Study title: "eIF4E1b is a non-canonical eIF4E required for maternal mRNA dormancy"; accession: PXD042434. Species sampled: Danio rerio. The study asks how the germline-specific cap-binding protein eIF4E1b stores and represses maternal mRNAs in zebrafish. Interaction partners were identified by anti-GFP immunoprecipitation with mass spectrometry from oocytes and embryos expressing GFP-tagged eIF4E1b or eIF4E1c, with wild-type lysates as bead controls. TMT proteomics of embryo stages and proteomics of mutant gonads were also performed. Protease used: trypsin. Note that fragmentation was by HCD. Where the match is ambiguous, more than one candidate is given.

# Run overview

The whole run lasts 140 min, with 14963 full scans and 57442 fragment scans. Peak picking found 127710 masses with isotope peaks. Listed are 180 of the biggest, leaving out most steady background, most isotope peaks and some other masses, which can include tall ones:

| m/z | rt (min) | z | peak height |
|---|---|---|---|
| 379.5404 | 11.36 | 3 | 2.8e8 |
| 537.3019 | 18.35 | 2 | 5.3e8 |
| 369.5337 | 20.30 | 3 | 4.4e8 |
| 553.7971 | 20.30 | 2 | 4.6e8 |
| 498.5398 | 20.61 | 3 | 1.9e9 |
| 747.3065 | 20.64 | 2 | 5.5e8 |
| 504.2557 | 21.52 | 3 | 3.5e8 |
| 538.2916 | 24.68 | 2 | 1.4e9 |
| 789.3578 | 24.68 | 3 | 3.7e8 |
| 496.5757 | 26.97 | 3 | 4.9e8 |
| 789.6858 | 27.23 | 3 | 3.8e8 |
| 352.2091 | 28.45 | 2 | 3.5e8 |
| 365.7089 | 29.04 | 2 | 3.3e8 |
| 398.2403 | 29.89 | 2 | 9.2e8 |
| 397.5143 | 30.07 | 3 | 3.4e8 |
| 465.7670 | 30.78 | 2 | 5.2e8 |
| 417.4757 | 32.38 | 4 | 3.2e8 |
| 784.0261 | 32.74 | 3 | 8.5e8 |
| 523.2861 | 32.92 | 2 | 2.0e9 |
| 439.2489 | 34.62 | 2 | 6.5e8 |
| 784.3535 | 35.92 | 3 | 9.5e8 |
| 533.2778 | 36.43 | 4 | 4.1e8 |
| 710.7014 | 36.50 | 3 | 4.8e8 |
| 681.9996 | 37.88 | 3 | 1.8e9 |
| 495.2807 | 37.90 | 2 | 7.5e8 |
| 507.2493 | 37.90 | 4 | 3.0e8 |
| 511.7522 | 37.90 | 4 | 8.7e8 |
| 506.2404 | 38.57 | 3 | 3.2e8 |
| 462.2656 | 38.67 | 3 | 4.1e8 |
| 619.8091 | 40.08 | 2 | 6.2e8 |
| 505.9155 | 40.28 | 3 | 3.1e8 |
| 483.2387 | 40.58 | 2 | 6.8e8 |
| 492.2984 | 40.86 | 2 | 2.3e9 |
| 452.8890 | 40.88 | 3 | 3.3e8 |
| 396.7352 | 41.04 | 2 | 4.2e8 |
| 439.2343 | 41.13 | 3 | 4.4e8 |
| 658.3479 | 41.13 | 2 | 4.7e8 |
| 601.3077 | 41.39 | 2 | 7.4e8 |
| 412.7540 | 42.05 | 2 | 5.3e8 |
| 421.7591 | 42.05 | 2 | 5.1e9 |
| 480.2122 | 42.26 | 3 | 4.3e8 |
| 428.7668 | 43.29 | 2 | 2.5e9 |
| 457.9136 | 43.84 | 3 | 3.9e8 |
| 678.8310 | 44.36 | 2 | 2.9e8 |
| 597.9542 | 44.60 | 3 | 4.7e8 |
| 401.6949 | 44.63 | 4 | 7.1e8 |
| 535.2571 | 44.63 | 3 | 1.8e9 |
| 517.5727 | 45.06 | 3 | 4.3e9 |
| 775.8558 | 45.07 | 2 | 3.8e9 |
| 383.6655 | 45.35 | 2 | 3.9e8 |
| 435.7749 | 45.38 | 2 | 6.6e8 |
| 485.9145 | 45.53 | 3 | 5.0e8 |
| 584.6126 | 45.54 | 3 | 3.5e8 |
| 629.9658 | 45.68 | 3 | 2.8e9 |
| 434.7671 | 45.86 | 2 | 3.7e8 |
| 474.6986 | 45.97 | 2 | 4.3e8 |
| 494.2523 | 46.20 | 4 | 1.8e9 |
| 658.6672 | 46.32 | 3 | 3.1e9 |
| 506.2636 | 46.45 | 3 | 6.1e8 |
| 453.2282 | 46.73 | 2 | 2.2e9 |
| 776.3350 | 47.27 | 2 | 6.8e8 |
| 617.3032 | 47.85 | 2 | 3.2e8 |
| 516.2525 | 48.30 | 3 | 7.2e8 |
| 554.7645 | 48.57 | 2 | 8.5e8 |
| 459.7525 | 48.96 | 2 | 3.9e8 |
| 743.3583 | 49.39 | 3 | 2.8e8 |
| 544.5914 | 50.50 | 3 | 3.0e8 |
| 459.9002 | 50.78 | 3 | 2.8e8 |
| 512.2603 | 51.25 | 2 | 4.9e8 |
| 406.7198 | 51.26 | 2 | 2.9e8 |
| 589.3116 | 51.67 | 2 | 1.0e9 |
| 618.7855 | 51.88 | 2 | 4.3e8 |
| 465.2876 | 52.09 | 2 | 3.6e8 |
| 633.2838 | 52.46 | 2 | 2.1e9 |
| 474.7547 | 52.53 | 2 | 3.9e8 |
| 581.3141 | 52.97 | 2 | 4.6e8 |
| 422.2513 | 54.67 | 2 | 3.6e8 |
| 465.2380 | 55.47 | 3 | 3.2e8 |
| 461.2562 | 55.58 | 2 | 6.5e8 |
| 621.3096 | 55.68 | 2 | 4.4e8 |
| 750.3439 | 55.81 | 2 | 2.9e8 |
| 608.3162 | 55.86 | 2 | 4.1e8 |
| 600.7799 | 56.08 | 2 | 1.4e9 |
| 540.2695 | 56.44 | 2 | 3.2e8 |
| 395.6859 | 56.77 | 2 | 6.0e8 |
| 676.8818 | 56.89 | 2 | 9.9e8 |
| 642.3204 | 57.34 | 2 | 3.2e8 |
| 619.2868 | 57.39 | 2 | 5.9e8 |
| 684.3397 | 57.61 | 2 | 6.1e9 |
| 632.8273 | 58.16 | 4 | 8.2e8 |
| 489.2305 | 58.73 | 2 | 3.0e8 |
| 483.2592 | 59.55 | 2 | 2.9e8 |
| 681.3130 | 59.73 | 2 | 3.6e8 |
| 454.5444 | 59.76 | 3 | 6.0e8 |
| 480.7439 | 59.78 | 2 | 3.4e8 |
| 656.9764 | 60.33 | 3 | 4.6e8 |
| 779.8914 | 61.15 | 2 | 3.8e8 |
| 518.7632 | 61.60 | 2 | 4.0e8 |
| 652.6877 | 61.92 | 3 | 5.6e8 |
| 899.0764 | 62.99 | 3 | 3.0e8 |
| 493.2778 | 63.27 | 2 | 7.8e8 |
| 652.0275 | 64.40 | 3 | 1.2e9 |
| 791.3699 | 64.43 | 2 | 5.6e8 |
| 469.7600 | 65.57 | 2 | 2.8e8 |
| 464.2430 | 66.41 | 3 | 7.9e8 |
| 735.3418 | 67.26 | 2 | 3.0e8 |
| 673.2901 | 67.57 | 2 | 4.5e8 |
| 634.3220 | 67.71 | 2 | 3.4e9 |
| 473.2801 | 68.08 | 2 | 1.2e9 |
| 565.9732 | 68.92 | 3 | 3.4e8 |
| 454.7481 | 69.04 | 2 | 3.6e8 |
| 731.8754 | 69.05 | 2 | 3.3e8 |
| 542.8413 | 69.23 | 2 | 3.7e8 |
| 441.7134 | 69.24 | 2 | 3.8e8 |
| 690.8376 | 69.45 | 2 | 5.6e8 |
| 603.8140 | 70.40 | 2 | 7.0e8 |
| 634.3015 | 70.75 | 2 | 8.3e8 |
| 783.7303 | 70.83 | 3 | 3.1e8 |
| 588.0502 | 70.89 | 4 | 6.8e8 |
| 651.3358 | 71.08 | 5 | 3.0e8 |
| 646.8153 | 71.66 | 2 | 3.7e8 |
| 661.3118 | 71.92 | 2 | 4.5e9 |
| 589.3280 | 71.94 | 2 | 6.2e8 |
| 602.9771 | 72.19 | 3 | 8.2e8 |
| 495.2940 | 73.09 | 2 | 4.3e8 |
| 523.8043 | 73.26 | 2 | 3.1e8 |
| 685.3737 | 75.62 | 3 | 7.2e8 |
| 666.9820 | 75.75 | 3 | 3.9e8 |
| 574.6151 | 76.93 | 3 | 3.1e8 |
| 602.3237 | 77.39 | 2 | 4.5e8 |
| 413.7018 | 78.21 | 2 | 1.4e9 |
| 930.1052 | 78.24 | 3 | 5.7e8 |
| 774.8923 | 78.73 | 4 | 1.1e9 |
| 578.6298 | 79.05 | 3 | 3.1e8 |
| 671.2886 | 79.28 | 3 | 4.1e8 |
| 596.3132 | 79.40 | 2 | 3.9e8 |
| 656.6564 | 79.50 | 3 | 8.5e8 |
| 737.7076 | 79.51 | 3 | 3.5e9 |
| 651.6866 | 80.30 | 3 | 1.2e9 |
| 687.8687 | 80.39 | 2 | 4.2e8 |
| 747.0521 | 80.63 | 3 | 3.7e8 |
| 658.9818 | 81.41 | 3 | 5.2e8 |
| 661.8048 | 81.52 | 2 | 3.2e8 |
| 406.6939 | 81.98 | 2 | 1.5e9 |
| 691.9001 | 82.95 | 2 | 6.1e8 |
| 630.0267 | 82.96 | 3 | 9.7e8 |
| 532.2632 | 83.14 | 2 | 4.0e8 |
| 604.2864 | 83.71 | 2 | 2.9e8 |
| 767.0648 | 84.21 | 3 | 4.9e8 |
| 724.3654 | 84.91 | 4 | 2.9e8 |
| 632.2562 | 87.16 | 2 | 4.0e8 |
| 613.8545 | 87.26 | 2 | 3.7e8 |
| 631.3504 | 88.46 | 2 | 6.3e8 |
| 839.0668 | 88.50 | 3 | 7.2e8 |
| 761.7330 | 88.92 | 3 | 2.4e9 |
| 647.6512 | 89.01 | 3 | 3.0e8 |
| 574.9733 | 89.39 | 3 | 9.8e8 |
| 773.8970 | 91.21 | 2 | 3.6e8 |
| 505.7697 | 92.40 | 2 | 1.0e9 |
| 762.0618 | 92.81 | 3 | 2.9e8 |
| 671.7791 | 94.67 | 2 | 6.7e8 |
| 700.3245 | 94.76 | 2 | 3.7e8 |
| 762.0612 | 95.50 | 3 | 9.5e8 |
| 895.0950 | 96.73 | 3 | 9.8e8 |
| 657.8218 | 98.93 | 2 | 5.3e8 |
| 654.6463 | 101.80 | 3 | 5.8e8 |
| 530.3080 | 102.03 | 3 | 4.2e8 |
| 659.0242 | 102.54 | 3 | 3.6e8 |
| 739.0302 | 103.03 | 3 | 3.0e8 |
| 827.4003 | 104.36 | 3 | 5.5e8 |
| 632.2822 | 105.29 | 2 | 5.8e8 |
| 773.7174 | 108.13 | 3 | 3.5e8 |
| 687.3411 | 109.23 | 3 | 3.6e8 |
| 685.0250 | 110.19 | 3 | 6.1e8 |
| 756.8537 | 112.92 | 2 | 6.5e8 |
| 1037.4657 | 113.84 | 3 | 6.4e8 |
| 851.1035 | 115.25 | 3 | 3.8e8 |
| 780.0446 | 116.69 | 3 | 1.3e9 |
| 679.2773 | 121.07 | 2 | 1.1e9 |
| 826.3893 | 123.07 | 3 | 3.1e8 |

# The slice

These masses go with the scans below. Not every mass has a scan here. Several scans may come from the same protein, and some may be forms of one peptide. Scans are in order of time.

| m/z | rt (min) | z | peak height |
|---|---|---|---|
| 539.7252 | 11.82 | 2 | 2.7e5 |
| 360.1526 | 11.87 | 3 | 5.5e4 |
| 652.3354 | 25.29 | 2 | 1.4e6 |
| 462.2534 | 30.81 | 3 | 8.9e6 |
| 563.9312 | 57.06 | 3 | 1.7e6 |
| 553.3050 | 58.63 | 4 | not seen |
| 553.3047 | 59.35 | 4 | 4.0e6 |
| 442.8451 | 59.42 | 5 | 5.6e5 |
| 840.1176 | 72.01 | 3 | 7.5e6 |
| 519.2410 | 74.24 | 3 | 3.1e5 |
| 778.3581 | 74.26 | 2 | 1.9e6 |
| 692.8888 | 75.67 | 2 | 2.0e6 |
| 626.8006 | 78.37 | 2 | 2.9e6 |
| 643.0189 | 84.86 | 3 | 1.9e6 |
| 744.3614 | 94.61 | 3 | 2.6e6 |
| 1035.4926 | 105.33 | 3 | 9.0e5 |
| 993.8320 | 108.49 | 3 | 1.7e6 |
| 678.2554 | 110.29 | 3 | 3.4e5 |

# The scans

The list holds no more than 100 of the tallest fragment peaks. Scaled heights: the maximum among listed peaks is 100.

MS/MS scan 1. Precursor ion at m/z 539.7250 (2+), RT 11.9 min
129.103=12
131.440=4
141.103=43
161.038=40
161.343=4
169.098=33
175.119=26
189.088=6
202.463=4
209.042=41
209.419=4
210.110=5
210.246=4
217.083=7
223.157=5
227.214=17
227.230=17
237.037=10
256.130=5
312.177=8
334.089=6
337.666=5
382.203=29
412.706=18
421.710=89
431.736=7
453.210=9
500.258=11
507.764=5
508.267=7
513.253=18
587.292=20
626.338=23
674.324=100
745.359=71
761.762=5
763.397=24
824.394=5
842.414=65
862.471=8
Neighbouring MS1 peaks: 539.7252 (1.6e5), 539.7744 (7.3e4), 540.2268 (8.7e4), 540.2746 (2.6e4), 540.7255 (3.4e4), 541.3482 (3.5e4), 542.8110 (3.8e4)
Fragment annotation:
y6: 674.32
y8²⁺: 421.71
y7: 745.36
y8: 842.41
int(PA-CO): 141.10
a2: 209.04
int(PA): 169.10
y1: 175.12
y5: 587.29
y8-H2O²⁺: 412.71
y4: 500.26
b2: 237.04
y2: 312.18
int(ST): 189.09
b3: 334.09
int(PAS): 256.13
y6²⁺: 337.67
Potential peptides:
#1 SC[+45.9877]PASSSTHR - 0.90

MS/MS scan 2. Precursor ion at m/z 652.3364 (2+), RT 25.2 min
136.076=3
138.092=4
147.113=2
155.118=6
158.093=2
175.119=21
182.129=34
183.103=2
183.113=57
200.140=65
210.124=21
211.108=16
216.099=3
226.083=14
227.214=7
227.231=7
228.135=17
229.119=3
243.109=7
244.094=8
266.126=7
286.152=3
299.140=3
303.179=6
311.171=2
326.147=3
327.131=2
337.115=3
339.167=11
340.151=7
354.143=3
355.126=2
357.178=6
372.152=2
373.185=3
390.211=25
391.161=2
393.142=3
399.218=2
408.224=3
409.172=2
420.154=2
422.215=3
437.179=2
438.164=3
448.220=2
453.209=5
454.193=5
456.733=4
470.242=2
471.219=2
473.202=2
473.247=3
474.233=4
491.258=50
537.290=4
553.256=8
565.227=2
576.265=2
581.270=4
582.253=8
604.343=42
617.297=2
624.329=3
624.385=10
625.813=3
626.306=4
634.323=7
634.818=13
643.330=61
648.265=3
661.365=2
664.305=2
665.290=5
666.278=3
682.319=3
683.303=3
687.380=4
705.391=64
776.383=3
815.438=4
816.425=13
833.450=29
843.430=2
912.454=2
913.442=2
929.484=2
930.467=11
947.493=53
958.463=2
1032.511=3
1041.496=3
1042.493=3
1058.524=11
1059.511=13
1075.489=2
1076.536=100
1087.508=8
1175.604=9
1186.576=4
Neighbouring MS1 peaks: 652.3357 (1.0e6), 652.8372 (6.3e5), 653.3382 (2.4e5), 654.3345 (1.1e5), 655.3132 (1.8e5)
Fragment annotation:
y9: 1076.54
a2: 200.14
y6: 705.39
precursor-H2O²⁺: 643.33
y8: 947.49
y4: 491.26
y5: 604.34
y7: 833.45
y3: 390.21
y1: 175.12
b2-H2O: 210.12
b2: 228.14
b2-NH3: 211.11
int(EN-H2O): 226.08
y7-NH3: 816.43
y9-NH3: 1059.51
b3-H2O: 339.17
y9-H2O: 1058.52
y8-NH3: 930.47
y10: 1175.60
int(EN): 244.09
b5-NH3: 582.25
b3-NH3: 340.15
int(NQ): 243.11
y2: 303.18
b3: 357.18
b4-NH3: 454.19
b4-H2O: 453.21
y6-H2O: 687.38
y7-H2O: 815.44
y4-NH3: 474.23
b5-H2O: 581.27
int(ENQ-H2O): 354.14
y7-H2O²⁺: 408.22
int(VE): 229.12
y4-H2O: 473.25
int(SQ): 216.10
y2-NH3: 286.15
b6-NH3: 683.30
y3-NH3: 373.19
b6-H2O: 682.32
y8-H2O: 929.48
y1-NH3: 158.09
b4: 471.22
int(ENQT): 473.20
int(ENQ): 372.15
Potential peptides:
#1 QVENQTLTSQR - 0.99

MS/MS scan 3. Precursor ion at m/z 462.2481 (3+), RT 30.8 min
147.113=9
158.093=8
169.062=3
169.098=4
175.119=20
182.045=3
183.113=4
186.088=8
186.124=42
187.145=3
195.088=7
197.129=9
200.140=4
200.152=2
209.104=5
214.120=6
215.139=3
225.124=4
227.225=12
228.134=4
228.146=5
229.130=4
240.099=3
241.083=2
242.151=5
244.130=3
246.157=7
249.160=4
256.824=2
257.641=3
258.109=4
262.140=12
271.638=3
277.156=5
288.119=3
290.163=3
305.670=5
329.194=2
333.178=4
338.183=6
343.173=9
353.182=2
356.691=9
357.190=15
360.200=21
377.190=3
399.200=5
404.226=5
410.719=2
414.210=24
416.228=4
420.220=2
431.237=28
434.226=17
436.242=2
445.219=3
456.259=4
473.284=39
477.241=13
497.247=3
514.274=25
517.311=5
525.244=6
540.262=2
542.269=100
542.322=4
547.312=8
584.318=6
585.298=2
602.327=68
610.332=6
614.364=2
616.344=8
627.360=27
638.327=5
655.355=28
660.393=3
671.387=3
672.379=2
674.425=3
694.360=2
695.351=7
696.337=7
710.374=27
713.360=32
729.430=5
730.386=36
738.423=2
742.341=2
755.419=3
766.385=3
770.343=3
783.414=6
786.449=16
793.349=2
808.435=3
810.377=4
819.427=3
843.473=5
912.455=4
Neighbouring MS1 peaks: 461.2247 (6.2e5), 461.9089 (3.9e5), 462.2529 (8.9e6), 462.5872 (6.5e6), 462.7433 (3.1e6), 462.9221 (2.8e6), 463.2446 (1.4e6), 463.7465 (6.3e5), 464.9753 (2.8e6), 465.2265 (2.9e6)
Fragment annotation:
b5: 542.27
y5: 602.33
y4: 473.28
y6: 730.39
y6-NH3: 713.36
b6: 655.36
a6: 627.36
a5: 514.27
b4: 414.21
y3: 360.20
y1: 175.12
b3: 357.19
y3-NH3: 343.17
y6-H2O²⁺: 356.69
int(GQ): 186.09
y1-NH3: 158.09
y2: 246.16
y5-H2O: 584.32
b5-NH3: 525.24
b7: 783.41
y7: 843.47
int(QL): 242.15
b2: 228.15
b6-NH3: 638.33
b8: 912.46
int(LN-CO): 200.14
int(LN): 228.13
int(QE): 258.11
y2-NH3: 229.13
y4-NH3: 456.26
int(QE-H2O): 240.10
a7: 755.42
b7-NH3: 766.39
b5²⁺: 271.64
a2: 200.15
a3: 329.19
y5-NH3: 585.30
Potential peptides:
#1 RAEGQLQELNAR - 0.99

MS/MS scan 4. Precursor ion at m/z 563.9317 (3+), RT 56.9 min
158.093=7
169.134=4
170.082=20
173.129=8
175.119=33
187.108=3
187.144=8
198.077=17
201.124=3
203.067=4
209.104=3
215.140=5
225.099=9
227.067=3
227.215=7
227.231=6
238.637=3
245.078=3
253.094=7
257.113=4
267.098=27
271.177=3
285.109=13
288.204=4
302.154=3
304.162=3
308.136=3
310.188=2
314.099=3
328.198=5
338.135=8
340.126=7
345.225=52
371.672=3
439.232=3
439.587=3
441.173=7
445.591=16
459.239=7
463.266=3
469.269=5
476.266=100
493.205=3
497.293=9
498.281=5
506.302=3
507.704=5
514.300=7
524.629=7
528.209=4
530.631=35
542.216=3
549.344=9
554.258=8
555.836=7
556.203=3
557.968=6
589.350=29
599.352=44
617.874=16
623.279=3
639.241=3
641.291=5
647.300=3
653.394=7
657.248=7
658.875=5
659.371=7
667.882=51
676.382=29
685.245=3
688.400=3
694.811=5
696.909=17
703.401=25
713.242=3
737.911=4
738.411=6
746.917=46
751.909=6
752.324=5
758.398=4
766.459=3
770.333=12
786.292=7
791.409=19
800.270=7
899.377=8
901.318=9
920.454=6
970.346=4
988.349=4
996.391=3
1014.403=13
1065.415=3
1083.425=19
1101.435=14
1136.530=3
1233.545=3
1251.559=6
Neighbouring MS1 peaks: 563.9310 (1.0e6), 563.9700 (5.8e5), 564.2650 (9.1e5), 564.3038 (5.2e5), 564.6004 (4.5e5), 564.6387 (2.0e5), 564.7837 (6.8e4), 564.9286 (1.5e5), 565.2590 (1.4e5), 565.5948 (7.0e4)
Fragment annotation:
y4: 476.27
y3: 345.23
y1: 175.12
y6: 676.38
y5: 589.35
y7: 791.41
b10-H2O: 1083.43
b10: 1101.44
b9: 1014.40
b7: 770.33
int(SH): 225.10
b8: 899.38
b5: 554.26
int(SL-CO): 173.13
a2: 187.14
y1-NH3: 158.09
int(HD): 253.09
y4-NH3: 459.24
int(SHD): 340.13
int(TSHD): 441.17
y11: 1251.56
y8: 920.45
b2: 215.14
y3-NH3: 328.20
b7-H2O: 752.32
y12²⁺: 694.81
b6: 641.29
b9²⁺: 507.70
y2: 288.20
int(DS): 203.07
y11-H2O: 1233.55
y4²⁺: 238.64
y2-NH3: 271.18
y10: 1136.53
int(LMG): 302.15
int(ED-H2O): 227.07
b6-H2O: 623.28
int(SL): 201.12
b4: 439.23
b9-H2O: 996.39
b10-H2O²⁺: 542.22
int(ED): 245.08
Potential peptides:
#1 ITSHDSEEDSLMGLR - 0.99

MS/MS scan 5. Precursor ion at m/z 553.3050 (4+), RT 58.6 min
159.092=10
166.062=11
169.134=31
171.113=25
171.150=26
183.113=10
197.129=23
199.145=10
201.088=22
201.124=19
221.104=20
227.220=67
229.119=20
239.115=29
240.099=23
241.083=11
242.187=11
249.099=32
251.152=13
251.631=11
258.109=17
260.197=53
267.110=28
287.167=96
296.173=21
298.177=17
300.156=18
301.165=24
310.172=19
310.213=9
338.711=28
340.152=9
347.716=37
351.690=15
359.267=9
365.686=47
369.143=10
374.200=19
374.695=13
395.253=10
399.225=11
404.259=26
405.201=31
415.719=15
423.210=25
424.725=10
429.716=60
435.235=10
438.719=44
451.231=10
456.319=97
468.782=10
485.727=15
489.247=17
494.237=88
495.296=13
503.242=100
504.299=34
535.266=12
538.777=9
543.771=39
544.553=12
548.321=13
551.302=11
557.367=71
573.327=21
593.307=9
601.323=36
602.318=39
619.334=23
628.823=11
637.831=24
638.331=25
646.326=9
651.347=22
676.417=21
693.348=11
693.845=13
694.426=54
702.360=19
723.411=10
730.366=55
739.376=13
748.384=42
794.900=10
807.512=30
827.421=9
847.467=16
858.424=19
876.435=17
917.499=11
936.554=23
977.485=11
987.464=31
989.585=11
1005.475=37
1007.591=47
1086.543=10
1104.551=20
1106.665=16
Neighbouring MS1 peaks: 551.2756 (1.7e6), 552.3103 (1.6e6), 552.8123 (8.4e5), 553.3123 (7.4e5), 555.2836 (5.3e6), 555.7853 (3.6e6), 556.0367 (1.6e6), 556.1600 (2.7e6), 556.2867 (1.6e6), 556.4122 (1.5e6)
Fragment annotation:
b8²⁺: 503.24
y4: 456.32
b8-H2O²⁺: 494.24
y5: 557.37
b7-H2O²⁺: 429.72
b6-H2O: 730.37
y6: 694.43
y2: 260.20
y9: 1007.59
b6-H2O²⁺: 365.69
b7²⁺: 438.72
b6: 748.38
b9-H2O²⁺: 543.77
b10²⁺: 602.32
b8: 1005.48
y6²⁺: 347.72
b5-H2O: 601.32
y9²⁺: 504.30
b2-H2O: 249.10
b3-H2O: 405.20
int(PV-CO): 169.13
b8-H2O: 987.46
y7: 807.51
a2: 239.12
b2: 267.11
y6-H2O²⁺: 338.71
y7²⁺: 404.26
int(VV-CO): 171.15
b3: 423.21
int(VA): 171.11
b11²⁺ iso1: 638.33
b5-H2O²⁺: 301.17
b11²⁺: 637.83
b5: 619.33
int(EQ-H2O): 240.10
int(PV): 197.13
y8: 936.55
int(AE): 201.09
y6-H2O: 676.42
int(VE): 229.12
b9: 1104.55
int(VE-CO): 201.12
b7-H2O: 858.42
b5²⁺: 310.17
b12²⁺: 702.36
int(VAE): 300.16
int(TPV): 298.18
b7: 876.44
int(EQ): 258.11
y10: 1106.67
b12-NH3²⁺: 693.85
b6²⁺: 374.70
y9-H2O²⁺: 495.30
int(IH): 251.15
b11-H2O²⁺: 628.82
y9-H2O: 989.59
b4-H2O²⁺: 251.63
b12-H2O²⁺: 693.35
y2-H2O: 242.19
a8: 977.49
int(EVVA): 399.23
y13-NH3²⁺: 723.41
int(AEIH): 451.23
int(HTPV): 435.24
y7-H2O²⁺: 395.25
b9-H2O: 1086.54
int(VV): 199.15
y8²⁺: 468.78
b10-H2O²⁺: 593.31
y3: 359.27
b14²⁺: 827.42
int(PVL): 310.21
Potential peptides:
#1 EHRPVEQEVVAEIHTPVLK - 0.99

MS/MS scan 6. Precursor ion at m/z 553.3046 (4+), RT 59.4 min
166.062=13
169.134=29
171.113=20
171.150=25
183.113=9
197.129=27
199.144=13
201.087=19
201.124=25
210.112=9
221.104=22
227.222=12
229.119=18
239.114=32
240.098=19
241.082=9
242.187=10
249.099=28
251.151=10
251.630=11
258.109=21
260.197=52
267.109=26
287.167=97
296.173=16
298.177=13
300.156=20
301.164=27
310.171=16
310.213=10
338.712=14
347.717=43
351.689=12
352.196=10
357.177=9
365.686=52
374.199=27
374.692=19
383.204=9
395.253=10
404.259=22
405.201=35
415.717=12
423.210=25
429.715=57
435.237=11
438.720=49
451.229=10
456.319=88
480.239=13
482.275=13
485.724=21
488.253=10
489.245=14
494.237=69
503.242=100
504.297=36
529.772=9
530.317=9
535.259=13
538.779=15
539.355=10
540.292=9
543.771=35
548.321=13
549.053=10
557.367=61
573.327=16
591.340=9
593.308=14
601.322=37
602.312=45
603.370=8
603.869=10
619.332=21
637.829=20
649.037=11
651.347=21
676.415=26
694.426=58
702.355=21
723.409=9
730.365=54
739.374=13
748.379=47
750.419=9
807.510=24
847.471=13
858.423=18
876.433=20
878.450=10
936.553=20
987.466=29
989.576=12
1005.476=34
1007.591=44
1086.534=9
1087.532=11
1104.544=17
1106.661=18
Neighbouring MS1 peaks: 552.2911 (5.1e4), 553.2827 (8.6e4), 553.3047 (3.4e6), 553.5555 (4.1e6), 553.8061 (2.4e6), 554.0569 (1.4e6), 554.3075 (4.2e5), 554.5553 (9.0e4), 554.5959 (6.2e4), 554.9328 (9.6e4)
Same precursor as scan 5. Shared peaks include that scan's y6, y6²⁺, y7, y7²⁺, y8, y9, y9²⁺ and y10.
Fragment annotation:
b8²⁺: 503.24
y4: 456.32
b8-H2O²⁺: 494.24
y5: 557.37
y6: 694.43
b7-H2O²⁺: 429.72
b6-H2O: 730.37
y2: 260.20
b6-H2O²⁺: 365.69
b7²⁺: 438.72
b6: 748.38
b10²⁺: 602.31
y9: 1007.59
y6²⁺: 347.72
b5-H2O: 601.32
y9²⁺: 504.30
b3-H2O: 405.20
b9-H2O²⁺: 543.77
b8: 1005.48
a2: 239.11
int(PV-CO): 169.13
b8-H2O: 987.47
b2-H2O: 249.10
int(PV): 197.13
b5-H2O²⁺: 301.16
y6-H2O: 676.42
b2: 267.11
int(VV-CO): 171.15
int(VE-CO): 201.12
b3: 423.21
y7: 807.51
y7²⁺: 404.26
b12²⁺: 702.36
b5: 619.33
int(EQ): 258.11
int(VAE): 300.16
int(VA): 171.11
b7: 876.43
b11²⁺: 637.83
y8: 936.55
int(EQ-H2O): 240.10
b6²⁺: 374.69
int(AE): 201.09
b7-H2O: 858.42
int(VE): 229.12
y10: 1106.66
b9: 1104.54
b5²⁺: 310.17
y6-H2O²⁺: 338.71
b10-H2O²⁺: 593.31
int(VV): 199.14
int(TPV): 298.18
int(RPVE): 482.28
y9-H2O: 989.58
b9-H2O iso1: 1087.53
b4-H2O²⁺: 251.63
int(HTPV): 435.24
int(IH): 251.15
y11²⁺ iso1: 603.87
y7-H2O²⁺: 395.25
y5-H2O: 539.36
int(AEIH): 451.23
y2-H2O: 242.19
int(PVL): 310.21
int(IHT): 352.20
precursor-NH3⁴⁺: 549.05
y13-NH3²⁺: 723.41
a5: 591.34
b9-H2O: 1086.53
int(VEQ): 357.18
y11²⁺: 603.37
Potential peptides:
#1 EHRPVEQEVVAEIHTPVLK - 0.99

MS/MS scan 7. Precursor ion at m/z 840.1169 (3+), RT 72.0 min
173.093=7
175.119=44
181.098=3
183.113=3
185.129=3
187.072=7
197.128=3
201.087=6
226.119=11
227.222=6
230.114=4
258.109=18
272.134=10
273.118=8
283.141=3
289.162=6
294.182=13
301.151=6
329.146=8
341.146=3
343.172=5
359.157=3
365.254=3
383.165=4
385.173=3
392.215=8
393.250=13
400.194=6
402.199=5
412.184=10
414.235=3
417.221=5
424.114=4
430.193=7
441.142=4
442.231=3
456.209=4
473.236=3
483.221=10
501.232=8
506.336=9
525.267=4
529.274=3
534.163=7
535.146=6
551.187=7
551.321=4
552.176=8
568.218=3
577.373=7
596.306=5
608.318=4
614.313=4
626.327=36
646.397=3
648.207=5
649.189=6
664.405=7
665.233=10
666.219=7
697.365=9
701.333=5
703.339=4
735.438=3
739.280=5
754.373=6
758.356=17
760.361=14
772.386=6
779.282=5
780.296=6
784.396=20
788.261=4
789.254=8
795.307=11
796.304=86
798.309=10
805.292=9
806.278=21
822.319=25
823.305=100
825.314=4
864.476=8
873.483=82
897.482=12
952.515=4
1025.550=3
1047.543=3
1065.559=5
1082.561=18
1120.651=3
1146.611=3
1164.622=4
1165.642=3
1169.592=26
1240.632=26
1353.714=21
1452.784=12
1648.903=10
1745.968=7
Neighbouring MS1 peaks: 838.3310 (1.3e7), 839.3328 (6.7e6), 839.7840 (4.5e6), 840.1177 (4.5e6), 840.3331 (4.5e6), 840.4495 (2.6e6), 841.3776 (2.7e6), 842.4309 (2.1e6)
Fragment annotation:
y18²⁺: 873.48
y6: 626.33
y12: 1169.59
y13: 1240.63
y14: 1353.71
y8: 784.40
int(AGE): 258.11
y11: 1082.56
int(PPV): 294.18
int(PPVV): 393.25
y9: 897.48
y15: 1452.78
b3-H2O: 226.12
b5-H2O: 412.18
b6-H2O: 483.22
y17: 1648.90
y7: 697.37
int(PPVVL): 506.34
int(SGQ): 273.12
y18-H2O²⁺: 864.48
int(AGEA): 329.15
y4: 392.22
b6: 501.23
y18: 1745.97
b5: 430.19
b2: 173.09
int(PPVVLA): 577.37
b4: 301.15
b9-H2O: 754.37
b9: 772.39
b7-H2O: 596.31
b12: 1065.56
a5: 402.20
y20²⁺: 952.52
b7: 614.31
int(TAG): 230.11
int(HSGT): 383.17
b13: 1164.62
y6-H2O: 608.32
a6: 473.24
b12-H2O: 1047.54
y5: 529.27
int(TAGE): 359.16
b4-H2O: 283.14
b13-H2O: 1146.61
Potential peptides:
#1 ATAGEALGTPPVVLASGQLSAPHSGTK picked at isotope +1 - 0.99

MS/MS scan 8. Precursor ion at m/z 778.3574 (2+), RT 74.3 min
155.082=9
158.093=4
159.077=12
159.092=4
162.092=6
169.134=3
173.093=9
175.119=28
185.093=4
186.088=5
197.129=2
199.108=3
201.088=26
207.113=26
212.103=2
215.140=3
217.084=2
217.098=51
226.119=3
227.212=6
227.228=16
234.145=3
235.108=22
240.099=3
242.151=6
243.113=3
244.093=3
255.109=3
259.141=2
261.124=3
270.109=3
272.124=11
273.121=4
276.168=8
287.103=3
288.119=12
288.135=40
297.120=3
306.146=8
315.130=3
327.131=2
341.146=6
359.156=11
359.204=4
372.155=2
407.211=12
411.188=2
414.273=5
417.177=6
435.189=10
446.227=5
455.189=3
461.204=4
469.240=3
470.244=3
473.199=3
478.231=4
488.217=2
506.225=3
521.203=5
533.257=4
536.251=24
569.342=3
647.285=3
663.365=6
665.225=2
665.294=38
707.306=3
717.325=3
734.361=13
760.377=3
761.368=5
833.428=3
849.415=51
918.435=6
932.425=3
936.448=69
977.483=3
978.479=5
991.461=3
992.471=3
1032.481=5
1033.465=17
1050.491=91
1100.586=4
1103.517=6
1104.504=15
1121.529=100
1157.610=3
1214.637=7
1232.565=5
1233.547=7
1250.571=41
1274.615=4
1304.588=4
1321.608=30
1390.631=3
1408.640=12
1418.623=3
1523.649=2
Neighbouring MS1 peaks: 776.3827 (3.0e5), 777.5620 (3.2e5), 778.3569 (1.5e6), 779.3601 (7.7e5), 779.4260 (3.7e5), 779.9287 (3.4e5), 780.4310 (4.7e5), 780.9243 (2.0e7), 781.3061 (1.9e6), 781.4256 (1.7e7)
Fragment annotation:
y10: 1121.53
y9: 1050.49
y8: 936.45
y7: 849.42
b2-H2O: 217.10
y11: 1250.57
b3-H2O: 288.14
y5: 665.29
y12: 1321.61
y1: 175.12
a2: 207.11
int(AE): 201.09
y4: 536.25
b2: 235.11
y9-NH3: 1033.47
y10-NH3: 1104.50
y13: 1408.64
int(SA): 159.08
y3: 407.21
int(SAE): 288.12
int(SAEA): 359.16
int(AEA): 272.12
b4: 435.19
int(AE-CO): 173.09
b3: 306.15
y2: 276.17
y11-NH3: 1233.55
y8-H2O: 918.44
b4-H2O: 417.18
y10-H2O: 1103.52
y11-H2O: 1232.57
y9-H2O: 1032.48
int(AN): 186.09
y12-NH3: 1304.59
y1-NH3: 158.09
int(ANS): 273.12
a5: 478.23
b5: 506.23
int(SAE-H2O): 270.11
int(ANS-H2O): 255.11
y5-H2O: 647.29
y13-H2O: 1390.63
int(EAN): 315.13
int(EAN-H2O): 297.12
b7: 707.31
y2-NH3: 259.14
b5-H2O: 488.22
Potential peptides:
#1 FSAEANSALEEMTR - 0.99

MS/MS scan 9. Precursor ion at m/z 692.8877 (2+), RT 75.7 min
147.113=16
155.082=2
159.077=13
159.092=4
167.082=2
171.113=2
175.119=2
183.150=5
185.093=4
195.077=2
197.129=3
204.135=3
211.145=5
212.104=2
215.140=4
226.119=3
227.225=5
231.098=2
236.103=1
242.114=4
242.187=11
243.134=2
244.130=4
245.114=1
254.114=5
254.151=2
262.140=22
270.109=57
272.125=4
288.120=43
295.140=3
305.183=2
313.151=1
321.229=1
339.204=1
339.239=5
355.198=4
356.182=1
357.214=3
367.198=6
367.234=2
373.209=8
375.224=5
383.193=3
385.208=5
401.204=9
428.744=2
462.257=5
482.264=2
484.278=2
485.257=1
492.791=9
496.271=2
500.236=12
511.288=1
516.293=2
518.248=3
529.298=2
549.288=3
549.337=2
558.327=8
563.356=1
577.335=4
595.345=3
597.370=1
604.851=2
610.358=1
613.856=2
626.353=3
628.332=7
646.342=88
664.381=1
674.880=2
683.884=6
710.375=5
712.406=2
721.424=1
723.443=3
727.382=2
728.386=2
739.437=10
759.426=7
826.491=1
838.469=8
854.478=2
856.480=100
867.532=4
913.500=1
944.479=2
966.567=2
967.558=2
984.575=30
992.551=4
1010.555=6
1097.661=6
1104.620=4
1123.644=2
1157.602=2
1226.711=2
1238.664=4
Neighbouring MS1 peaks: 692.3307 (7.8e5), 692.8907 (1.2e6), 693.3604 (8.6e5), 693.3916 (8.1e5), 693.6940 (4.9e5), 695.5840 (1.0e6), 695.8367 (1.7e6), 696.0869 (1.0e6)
Fragment annotation:
b3-H2O: 270.11
b3: 288.12
y10: 984.58
y2: 262.14
y1: 147.11
b4: 401.20
y10²⁺: 492.79
a4: 373.21
y11: 1097.66
precursor-H2O²⁺: 683.88
b11: 1010.56
y3: 375.22
b13: 1238.66
b11-H2O: 992.55
y2-H2O: 244.13
b4-H2O: 383.19
y7²⁺: 357.21
y10-H2O: 966.57
b12: 1123.64
y10-NH3²⁺: 484.28
y11²⁺: 549.34
b2: 231.10
int(PLAG): 339.20
y2-NH3: 245.11
Potential peptides:
#1 TEGLSALPLAGLDK - 0.99

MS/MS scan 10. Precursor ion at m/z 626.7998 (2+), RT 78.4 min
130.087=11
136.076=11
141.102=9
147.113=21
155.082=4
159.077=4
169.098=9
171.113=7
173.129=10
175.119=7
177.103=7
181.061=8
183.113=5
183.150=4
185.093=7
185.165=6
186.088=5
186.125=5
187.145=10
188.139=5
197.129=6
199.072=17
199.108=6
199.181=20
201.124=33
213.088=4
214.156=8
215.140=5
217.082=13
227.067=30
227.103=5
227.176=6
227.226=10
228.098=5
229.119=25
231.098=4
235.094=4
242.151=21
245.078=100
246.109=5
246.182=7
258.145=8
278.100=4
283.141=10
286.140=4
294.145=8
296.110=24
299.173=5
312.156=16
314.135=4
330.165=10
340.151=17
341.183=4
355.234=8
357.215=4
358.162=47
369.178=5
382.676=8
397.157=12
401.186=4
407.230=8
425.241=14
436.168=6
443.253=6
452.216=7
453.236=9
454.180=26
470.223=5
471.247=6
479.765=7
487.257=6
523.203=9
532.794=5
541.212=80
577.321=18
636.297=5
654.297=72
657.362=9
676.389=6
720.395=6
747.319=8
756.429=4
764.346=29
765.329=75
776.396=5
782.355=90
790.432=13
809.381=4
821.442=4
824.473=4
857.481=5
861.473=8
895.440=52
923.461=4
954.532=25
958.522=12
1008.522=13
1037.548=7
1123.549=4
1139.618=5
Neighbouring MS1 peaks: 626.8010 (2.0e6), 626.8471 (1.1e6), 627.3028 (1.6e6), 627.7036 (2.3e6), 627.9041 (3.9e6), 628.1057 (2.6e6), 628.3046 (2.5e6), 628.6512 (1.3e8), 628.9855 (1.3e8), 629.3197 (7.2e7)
Fragment annotation:
b2: 245.08
y7: 782.36
y5: 541.21
y7-NH3: 765.33
y6: 654.30
y8: 895.44
b3: 358.16
int(IS): 201.12
b2-H2O: 227.07
y7-H2O: 764.35
y4: 454.18
int(DL): 229.12
y2: 296.11
int(IQ): 242.15
y1: 147.11
int(LI-CO): 199.18
b3-H2O: 340.15
a2: 217.08
y9: 1008.52
y3: 397.16
y1-NH3: 130.09
a3: 330.17
int(IS-CO): 173.13
y5-H2O: 523.20
b4-H2O: 453.24
y7-H2O²⁺: 382.68
int(LIQ): 355.23
int(IQ-CO): 214.16
int(ISG): 258.15
b4: 471.25
int(LI): 227.18
y4-H2O: 436.17
a4: 443.25
int(SGT): 246.11
int(SGT-H2O): 228.10
int(IS-H2O): 183.11
y10: 1123.55
y2-H2O: 278.10
int(GT): 159.08
Potential peptides:
#1 EDLIQISGTC[+45.9877]K - 0.90

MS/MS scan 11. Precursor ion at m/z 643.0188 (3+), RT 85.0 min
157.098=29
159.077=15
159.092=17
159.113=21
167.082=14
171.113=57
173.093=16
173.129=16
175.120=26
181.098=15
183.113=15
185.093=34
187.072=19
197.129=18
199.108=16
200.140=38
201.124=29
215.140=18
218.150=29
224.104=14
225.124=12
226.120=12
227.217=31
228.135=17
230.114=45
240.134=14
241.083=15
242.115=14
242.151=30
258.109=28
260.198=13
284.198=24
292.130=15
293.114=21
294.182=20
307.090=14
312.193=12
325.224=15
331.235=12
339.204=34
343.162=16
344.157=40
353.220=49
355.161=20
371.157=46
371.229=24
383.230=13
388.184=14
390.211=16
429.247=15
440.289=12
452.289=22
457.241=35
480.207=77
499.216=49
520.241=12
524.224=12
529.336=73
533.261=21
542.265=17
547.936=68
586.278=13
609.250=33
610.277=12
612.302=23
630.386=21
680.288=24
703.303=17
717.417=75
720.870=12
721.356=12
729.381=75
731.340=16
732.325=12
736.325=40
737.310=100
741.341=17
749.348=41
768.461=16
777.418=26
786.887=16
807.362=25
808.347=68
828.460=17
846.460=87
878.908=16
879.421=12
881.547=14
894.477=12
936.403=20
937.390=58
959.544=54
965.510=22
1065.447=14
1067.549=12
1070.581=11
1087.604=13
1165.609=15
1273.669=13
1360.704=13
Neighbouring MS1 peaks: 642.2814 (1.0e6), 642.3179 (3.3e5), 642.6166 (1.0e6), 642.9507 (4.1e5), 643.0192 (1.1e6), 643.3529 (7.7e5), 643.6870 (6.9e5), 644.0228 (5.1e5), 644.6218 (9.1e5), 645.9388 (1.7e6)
Fragment annotation:
y8: 846.46
y7: 717.42
y14²⁺: 729.38
y5: 529.34
b2: 171.11
y9: 959.54
int(PSGEQ): 499.22
b4-H2O: 353.22
int(PSGE): 371.16
y2-H2O: 200.14
y2-NH3: 201.12
y2: 218.15
b4: 371.23
b3: 284.20
int(PSGEQL): 612.30
b5-H2O: 452.29
y6: 630.39
int(PTL-H2O): 294.18
int(PSG-H2O): 224.10
int(PSG): 242.12
y13: 1360.70
y12: 1273.67
int(PTLA): 383.23
y10: 1087.60
y3: 331.24
int(PTL): 312.19
y14-NH3²⁺: 720.87
y10-NH3: 1070.58
Potential peptides:
#1 GLLSVPSGEQLESTPTLAK - 0.99

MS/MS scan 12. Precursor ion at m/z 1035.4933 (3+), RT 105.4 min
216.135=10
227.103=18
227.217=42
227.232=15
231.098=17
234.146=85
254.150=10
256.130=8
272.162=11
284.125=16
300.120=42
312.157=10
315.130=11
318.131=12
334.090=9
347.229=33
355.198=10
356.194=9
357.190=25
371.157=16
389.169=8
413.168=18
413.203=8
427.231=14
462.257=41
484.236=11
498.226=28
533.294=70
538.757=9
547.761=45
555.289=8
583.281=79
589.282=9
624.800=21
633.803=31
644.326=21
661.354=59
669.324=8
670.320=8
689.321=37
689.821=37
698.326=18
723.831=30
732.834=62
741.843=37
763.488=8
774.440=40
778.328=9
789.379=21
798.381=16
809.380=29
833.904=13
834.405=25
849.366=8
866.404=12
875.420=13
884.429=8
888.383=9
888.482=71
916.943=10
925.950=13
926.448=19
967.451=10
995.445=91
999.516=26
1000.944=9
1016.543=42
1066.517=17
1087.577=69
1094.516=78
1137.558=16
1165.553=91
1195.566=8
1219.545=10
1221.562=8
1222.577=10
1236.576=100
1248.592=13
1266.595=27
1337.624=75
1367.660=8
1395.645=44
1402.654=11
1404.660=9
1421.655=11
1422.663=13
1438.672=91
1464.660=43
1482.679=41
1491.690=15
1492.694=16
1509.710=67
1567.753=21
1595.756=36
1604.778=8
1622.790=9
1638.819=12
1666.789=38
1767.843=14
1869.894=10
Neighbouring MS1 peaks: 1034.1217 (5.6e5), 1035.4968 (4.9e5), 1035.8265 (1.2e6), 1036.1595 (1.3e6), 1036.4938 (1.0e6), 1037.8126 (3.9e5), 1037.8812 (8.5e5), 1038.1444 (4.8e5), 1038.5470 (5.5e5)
Fragment annotation:
y11: 1236.58
y13: 1438.67
b9: 995.45
b11: 1165.55
y2: 234.15
b5: 583.28
b10: 1094.52
y12: 1337.62
y8: 888.48
y5: 533.29
y10: 1087.58
y14: 1509.71
b14-H2O²⁺: 732.83
y6: 661.35
b10²⁺: 547.76
b13: 1395.65
b14-H2O: 1464.66
y9: 1016.54
int(TES-H2O): 300.12
y4: 462.26
b14: 1482.68
y7: 774.44
b16: 1666.79
b13-H2O²⁺ iso1: 689.82
b14²⁺: 741.84
b13-H2O²⁺: 689.32
b15: 1595.76
y3: 347.23
b12²⁺: 633.80
b7: 809.38
b9²⁺: 498.23
b12: 1266.60
y9-NH3: 999.52
b16²⁺ iso1: 834.41
b3: 357.19
b12-H2O²⁺: 624.80
y6-NH3: 644.33
b15-H2O²⁺: 789.38
b18-H2O²⁺ iso1: 926.45
int(EPEG): 413.17
int(PE): 227.10
b13²⁺: 698.33
int(TE): 231.10
a10: 1066.52
b15²⁺: 798.38
y14-NH3: 1492.69
int(PEG): 284.13
a11: 1137.56
y14-H2O: 1491.69
b17: 1767.84
int(AQNL): 427.23
b12-H2O: 1248.59
b17-H2O²⁺: 875.42
b18-H2O²⁺: 925.95
y13-NH3 iso1: 1422.66
b16²⁺: 833.90
b8: 866.40
int(TES): 318.13
y13-NH3: 1421.66
int(VAT): 272.16
int(QAD): 315.13
y2-H2O: 216.14
int(VAT-H2O): 254.15
a9: 967.45
y11-NH3: 1219.55
b19-NH3²⁺: 1000.94
b10-H2O²⁺: 538.76
y15: 1622.79
int(QNL): 356.19
a5: 555.29
int(ATES): 389.17
b17²⁺: 884.43
y15-H2O: 1604.78
Potential peptides:
#1 AERPEPEGEVATESLATTC[+45.9877]AQNLQADISK - 0.90

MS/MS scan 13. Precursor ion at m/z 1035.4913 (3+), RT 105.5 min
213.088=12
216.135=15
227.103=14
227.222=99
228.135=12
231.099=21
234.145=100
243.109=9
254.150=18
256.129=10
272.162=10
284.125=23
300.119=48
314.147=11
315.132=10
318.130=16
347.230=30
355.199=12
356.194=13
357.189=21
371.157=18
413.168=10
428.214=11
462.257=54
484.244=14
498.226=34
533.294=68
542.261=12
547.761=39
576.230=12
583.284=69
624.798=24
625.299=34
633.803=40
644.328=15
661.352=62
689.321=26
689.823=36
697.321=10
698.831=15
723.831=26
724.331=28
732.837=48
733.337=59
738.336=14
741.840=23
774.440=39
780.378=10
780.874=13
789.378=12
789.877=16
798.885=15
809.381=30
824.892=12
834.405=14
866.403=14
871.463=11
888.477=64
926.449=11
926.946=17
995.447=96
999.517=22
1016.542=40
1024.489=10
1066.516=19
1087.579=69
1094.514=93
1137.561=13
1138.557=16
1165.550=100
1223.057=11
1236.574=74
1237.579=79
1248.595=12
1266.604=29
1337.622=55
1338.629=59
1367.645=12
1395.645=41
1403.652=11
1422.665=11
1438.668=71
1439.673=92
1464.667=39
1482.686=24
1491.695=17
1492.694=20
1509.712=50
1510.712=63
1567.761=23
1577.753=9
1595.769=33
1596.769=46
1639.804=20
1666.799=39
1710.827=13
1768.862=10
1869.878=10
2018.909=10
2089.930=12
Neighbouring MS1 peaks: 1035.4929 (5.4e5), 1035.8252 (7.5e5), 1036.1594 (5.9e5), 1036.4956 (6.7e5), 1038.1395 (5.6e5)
The same precursor as scan 12 and at about the same time. The peaks in common include scan 12's y7, y8, y9, y10, y11, y12, y13 and y14.
Fragment annotation:
y2: 234.15
b11: 1165.55
b9: 995.45
b10: 1094.51
y13 iso1: 1439.67
y11 iso1: 1237.58
y11: 1236.57
y13: 1438.67
b5: 583.28
y10: 1087.58
y5: 533.29
y8: 888.48
y14 iso1: 1510.71
y6: 661.35
y12 iso1: 1338.63
b14-H2O²⁺ iso1: 733.34
y12: 1337.62
y4: 462.26
y14: 1509.71
b14-H2O²⁺: 732.84
int(TES-H2O): 300.12
b15 iso1: 1596.77
b13: 1395.65
y9: 1016.54
b12²⁺: 633.80
b14-H2O: 1464.67
b10²⁺: 547.76
b16: 1666.80
y7: 774.44
b13-H2O²⁺ iso1: 689.82
b12-H2O²⁺ iso1: 625.30
b9²⁺: 498.23
b15: 1595.77
y3: 347.23
b7: 809.38
b12: 1266.60
b13-H2O²⁺: 689.32
b12-H2O²⁺: 624.80
b14: 1482.69
a15: 1567.76
int(PEG): 284.13
b14²⁺: 741.84
y9-NH3: 999.52
int(TE): 231.10
b3: 357.19
y14-NH3: 1492.69
a10: 1066.52
int(VAT-H2O): 254.15
y14-H2O: 1491.70
b15-NH3²⁺: 789.88
int(TES): 318.13
a11 iso1: 1138.56
y6-NH3: 644.33
y2-H2O: 216.14
b8: 866.40
int(PE): 227.10
int(QNL): 356.19
a11: 1137.56
b16-H2O²⁺: 824.89
int(TE-H2O): 213.09
b12-H2O: 1248.60
int(NL): 228.14
a13: 1367.65
b15-H2O²⁺: 789.38
y8-NH3: 871.46
int(LQAD): 428.21
int(AQN): 314.15
int(EPEG): 413.17
int(QAD): 315.13
int(VAT): 272.16
int(QN): 243.11
b15-H2O: 1577.75
Potential peptides:
#1 AERPEPEGEVATESLATTC[+45.9877]AQNLQADISK - 0.90

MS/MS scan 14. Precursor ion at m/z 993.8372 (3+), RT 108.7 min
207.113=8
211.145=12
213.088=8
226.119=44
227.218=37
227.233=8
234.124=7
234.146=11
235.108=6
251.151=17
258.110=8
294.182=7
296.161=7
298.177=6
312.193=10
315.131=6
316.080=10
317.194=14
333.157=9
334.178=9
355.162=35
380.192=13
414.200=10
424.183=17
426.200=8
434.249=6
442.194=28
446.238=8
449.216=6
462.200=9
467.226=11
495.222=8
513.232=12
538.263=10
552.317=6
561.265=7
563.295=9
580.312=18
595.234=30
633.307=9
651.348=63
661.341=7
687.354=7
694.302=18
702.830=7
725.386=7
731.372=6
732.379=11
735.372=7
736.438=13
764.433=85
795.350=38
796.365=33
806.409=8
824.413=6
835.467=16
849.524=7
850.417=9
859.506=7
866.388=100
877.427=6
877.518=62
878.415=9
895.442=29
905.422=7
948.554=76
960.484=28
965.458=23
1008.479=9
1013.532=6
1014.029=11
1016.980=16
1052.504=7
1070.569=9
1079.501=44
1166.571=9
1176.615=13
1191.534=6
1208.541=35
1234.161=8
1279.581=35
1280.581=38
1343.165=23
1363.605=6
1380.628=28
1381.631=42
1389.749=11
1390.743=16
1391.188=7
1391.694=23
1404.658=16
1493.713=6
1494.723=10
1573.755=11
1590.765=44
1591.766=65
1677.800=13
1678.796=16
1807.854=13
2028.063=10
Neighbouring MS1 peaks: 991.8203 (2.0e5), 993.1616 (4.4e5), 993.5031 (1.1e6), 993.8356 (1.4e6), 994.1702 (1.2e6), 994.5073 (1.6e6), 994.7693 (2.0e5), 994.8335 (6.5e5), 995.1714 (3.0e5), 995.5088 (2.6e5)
Fragment annotation:
y8: 866.39
b7: 764.43
b9: 948.55
y15 iso1: 1591.77
b6: 651.35
b8: 877.52
y15: 1590.77
int(PQ): 226.12
y10: 1079.50
y13 iso1: 1381.63
y12 iso1: 1280.58
y7: 795.35
int(PQE): 355.16
y11: 1208.54
y12: 1279.58
y5: 595.23
int(PQES): 442.19
y13: 1380.63
y9: 965.46
b5: 580.31
y6: 694.30
b2: 251.15
y16 iso1: 1678.80
b13 iso1: 1390.74
y3: 317.19
b3: 380.19
a7: 736.44
y16: 1677.80
int(PL): 211.15
b13: 1389.75
b4: 467.23
int(PLT): 312.19
int(AENV): 414.20
y14 iso1: 1494.72
int(APQE): 426.20
y4: 446.24
int(QE): 258.11
int(PLT-H2O): 294.18
b8-H2O: 859.51
a8: 849.52
a5: 552.32
int(AEN): 315.13
b4-H2O: 449.22
y14: 1493.71
y13-NH3: 1363.61
int(SPL): 298.18
Potential peptides:
#1 LHESLALIAPQESPLTAENVATVC[+45.9877]EAAR - 0.90

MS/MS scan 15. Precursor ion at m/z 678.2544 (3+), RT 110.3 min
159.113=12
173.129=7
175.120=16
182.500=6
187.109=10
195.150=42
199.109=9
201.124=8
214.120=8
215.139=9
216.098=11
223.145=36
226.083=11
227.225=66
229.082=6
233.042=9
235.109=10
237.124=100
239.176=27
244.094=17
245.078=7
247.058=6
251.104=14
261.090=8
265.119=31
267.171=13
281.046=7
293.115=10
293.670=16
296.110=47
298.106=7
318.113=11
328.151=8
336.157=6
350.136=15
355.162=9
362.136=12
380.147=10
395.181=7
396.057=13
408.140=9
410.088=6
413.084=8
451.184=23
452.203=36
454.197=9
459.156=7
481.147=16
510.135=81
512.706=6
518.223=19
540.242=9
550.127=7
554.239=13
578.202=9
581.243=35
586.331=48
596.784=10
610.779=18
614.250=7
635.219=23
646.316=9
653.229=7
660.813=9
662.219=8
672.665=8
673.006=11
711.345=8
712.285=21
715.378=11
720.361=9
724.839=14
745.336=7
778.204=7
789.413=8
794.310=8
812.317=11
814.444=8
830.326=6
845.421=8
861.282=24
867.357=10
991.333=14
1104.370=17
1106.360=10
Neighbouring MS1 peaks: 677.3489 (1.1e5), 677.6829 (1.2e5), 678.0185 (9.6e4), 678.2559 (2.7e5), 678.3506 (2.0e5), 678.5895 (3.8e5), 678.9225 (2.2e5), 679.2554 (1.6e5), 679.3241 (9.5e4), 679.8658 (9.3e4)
Fragment annotation:
a2: 237.12
y2: 296.11
y4: 452.20
y5: 581.24
b2: 265.12
y7: 861.28
b4: 451.18
y6: 712.29
y9: 1104.37
int(YAD): 350.14
int(YES-H2O): 362.14
int(MEG): 318.11
b7-H2O: 812.32
int(YES): 380.15
int(DYE): 408.14
b5: 614.25
y3: 395.18
b7: 830.33
int(EC[+45.9877]M): 410.09
b3: 336.16
Potential peptides:
#1 TYADYESVNEC[+45.9877]MEGVC[+45.9877]K - 0.90

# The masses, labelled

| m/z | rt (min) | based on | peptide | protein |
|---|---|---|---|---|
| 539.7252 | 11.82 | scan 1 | SC[+45.9877]PASSSTHR | akap1b |
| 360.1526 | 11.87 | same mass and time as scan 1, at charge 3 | SC[+45.9877]PASSSTHR | akap1b |
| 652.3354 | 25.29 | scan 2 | QVENQTLTSQR | akap1b |
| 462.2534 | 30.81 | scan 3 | RAEGQLQELNAR | myh14 |
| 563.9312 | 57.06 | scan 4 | ITSHDSEEDSLMGLR | akap1b |
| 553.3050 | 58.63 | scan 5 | EHRPVEQEVVAEIHTPVLK | akap1b |
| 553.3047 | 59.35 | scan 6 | EHRPVEQEVVAEIHTPVLK | akap1b |
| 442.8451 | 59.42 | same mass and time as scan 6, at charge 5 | EHRPVEQEVVAEIHTPVLK | akap1b |
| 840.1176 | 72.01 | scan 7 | ATAGEALGTPPVVLASGQLSAPHSGTK picked at isotope +1 | akap1b |
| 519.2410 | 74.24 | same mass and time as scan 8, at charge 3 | FSAEANSALEEMTR | akap1b |
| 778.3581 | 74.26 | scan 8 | FSAEANSALEEMTR | akap1b |
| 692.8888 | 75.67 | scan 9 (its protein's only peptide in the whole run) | TEGLSALPLAGLDK | mbd6 (rests on one peptide) |
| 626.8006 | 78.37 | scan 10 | EDLIQISGTC[+45.9877]K | akap1b |
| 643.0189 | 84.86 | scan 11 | GLLSVPSGEQLESTPTLAK | akap1b |
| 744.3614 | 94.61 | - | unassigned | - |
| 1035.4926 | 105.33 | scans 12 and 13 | AERPEPEGEVATESLATTC[+45.9877]AQNLQADISK | akap1b |
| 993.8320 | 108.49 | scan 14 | LHESLALIAPQESPLTAENVATVC[+45.9877]EAAR | akap1b |
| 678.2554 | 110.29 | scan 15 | TYADYESVNEC[+45.9877]MEGVC[+45.9877]K | erh |

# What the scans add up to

- Scans 1, 2, 4, 5, 6, 7, 8, 10, 11, 12, 13 and 14: 10 peptides of A kinase (PRKA) anchor protein 1b isoform X1 (akap1b, A0AC58HB09). These scans cover residues 33-47, 61-70, 81-126, 184-194, 201-229, 383-401, 442-452, 461-488 and 775-788 of its 886 residues.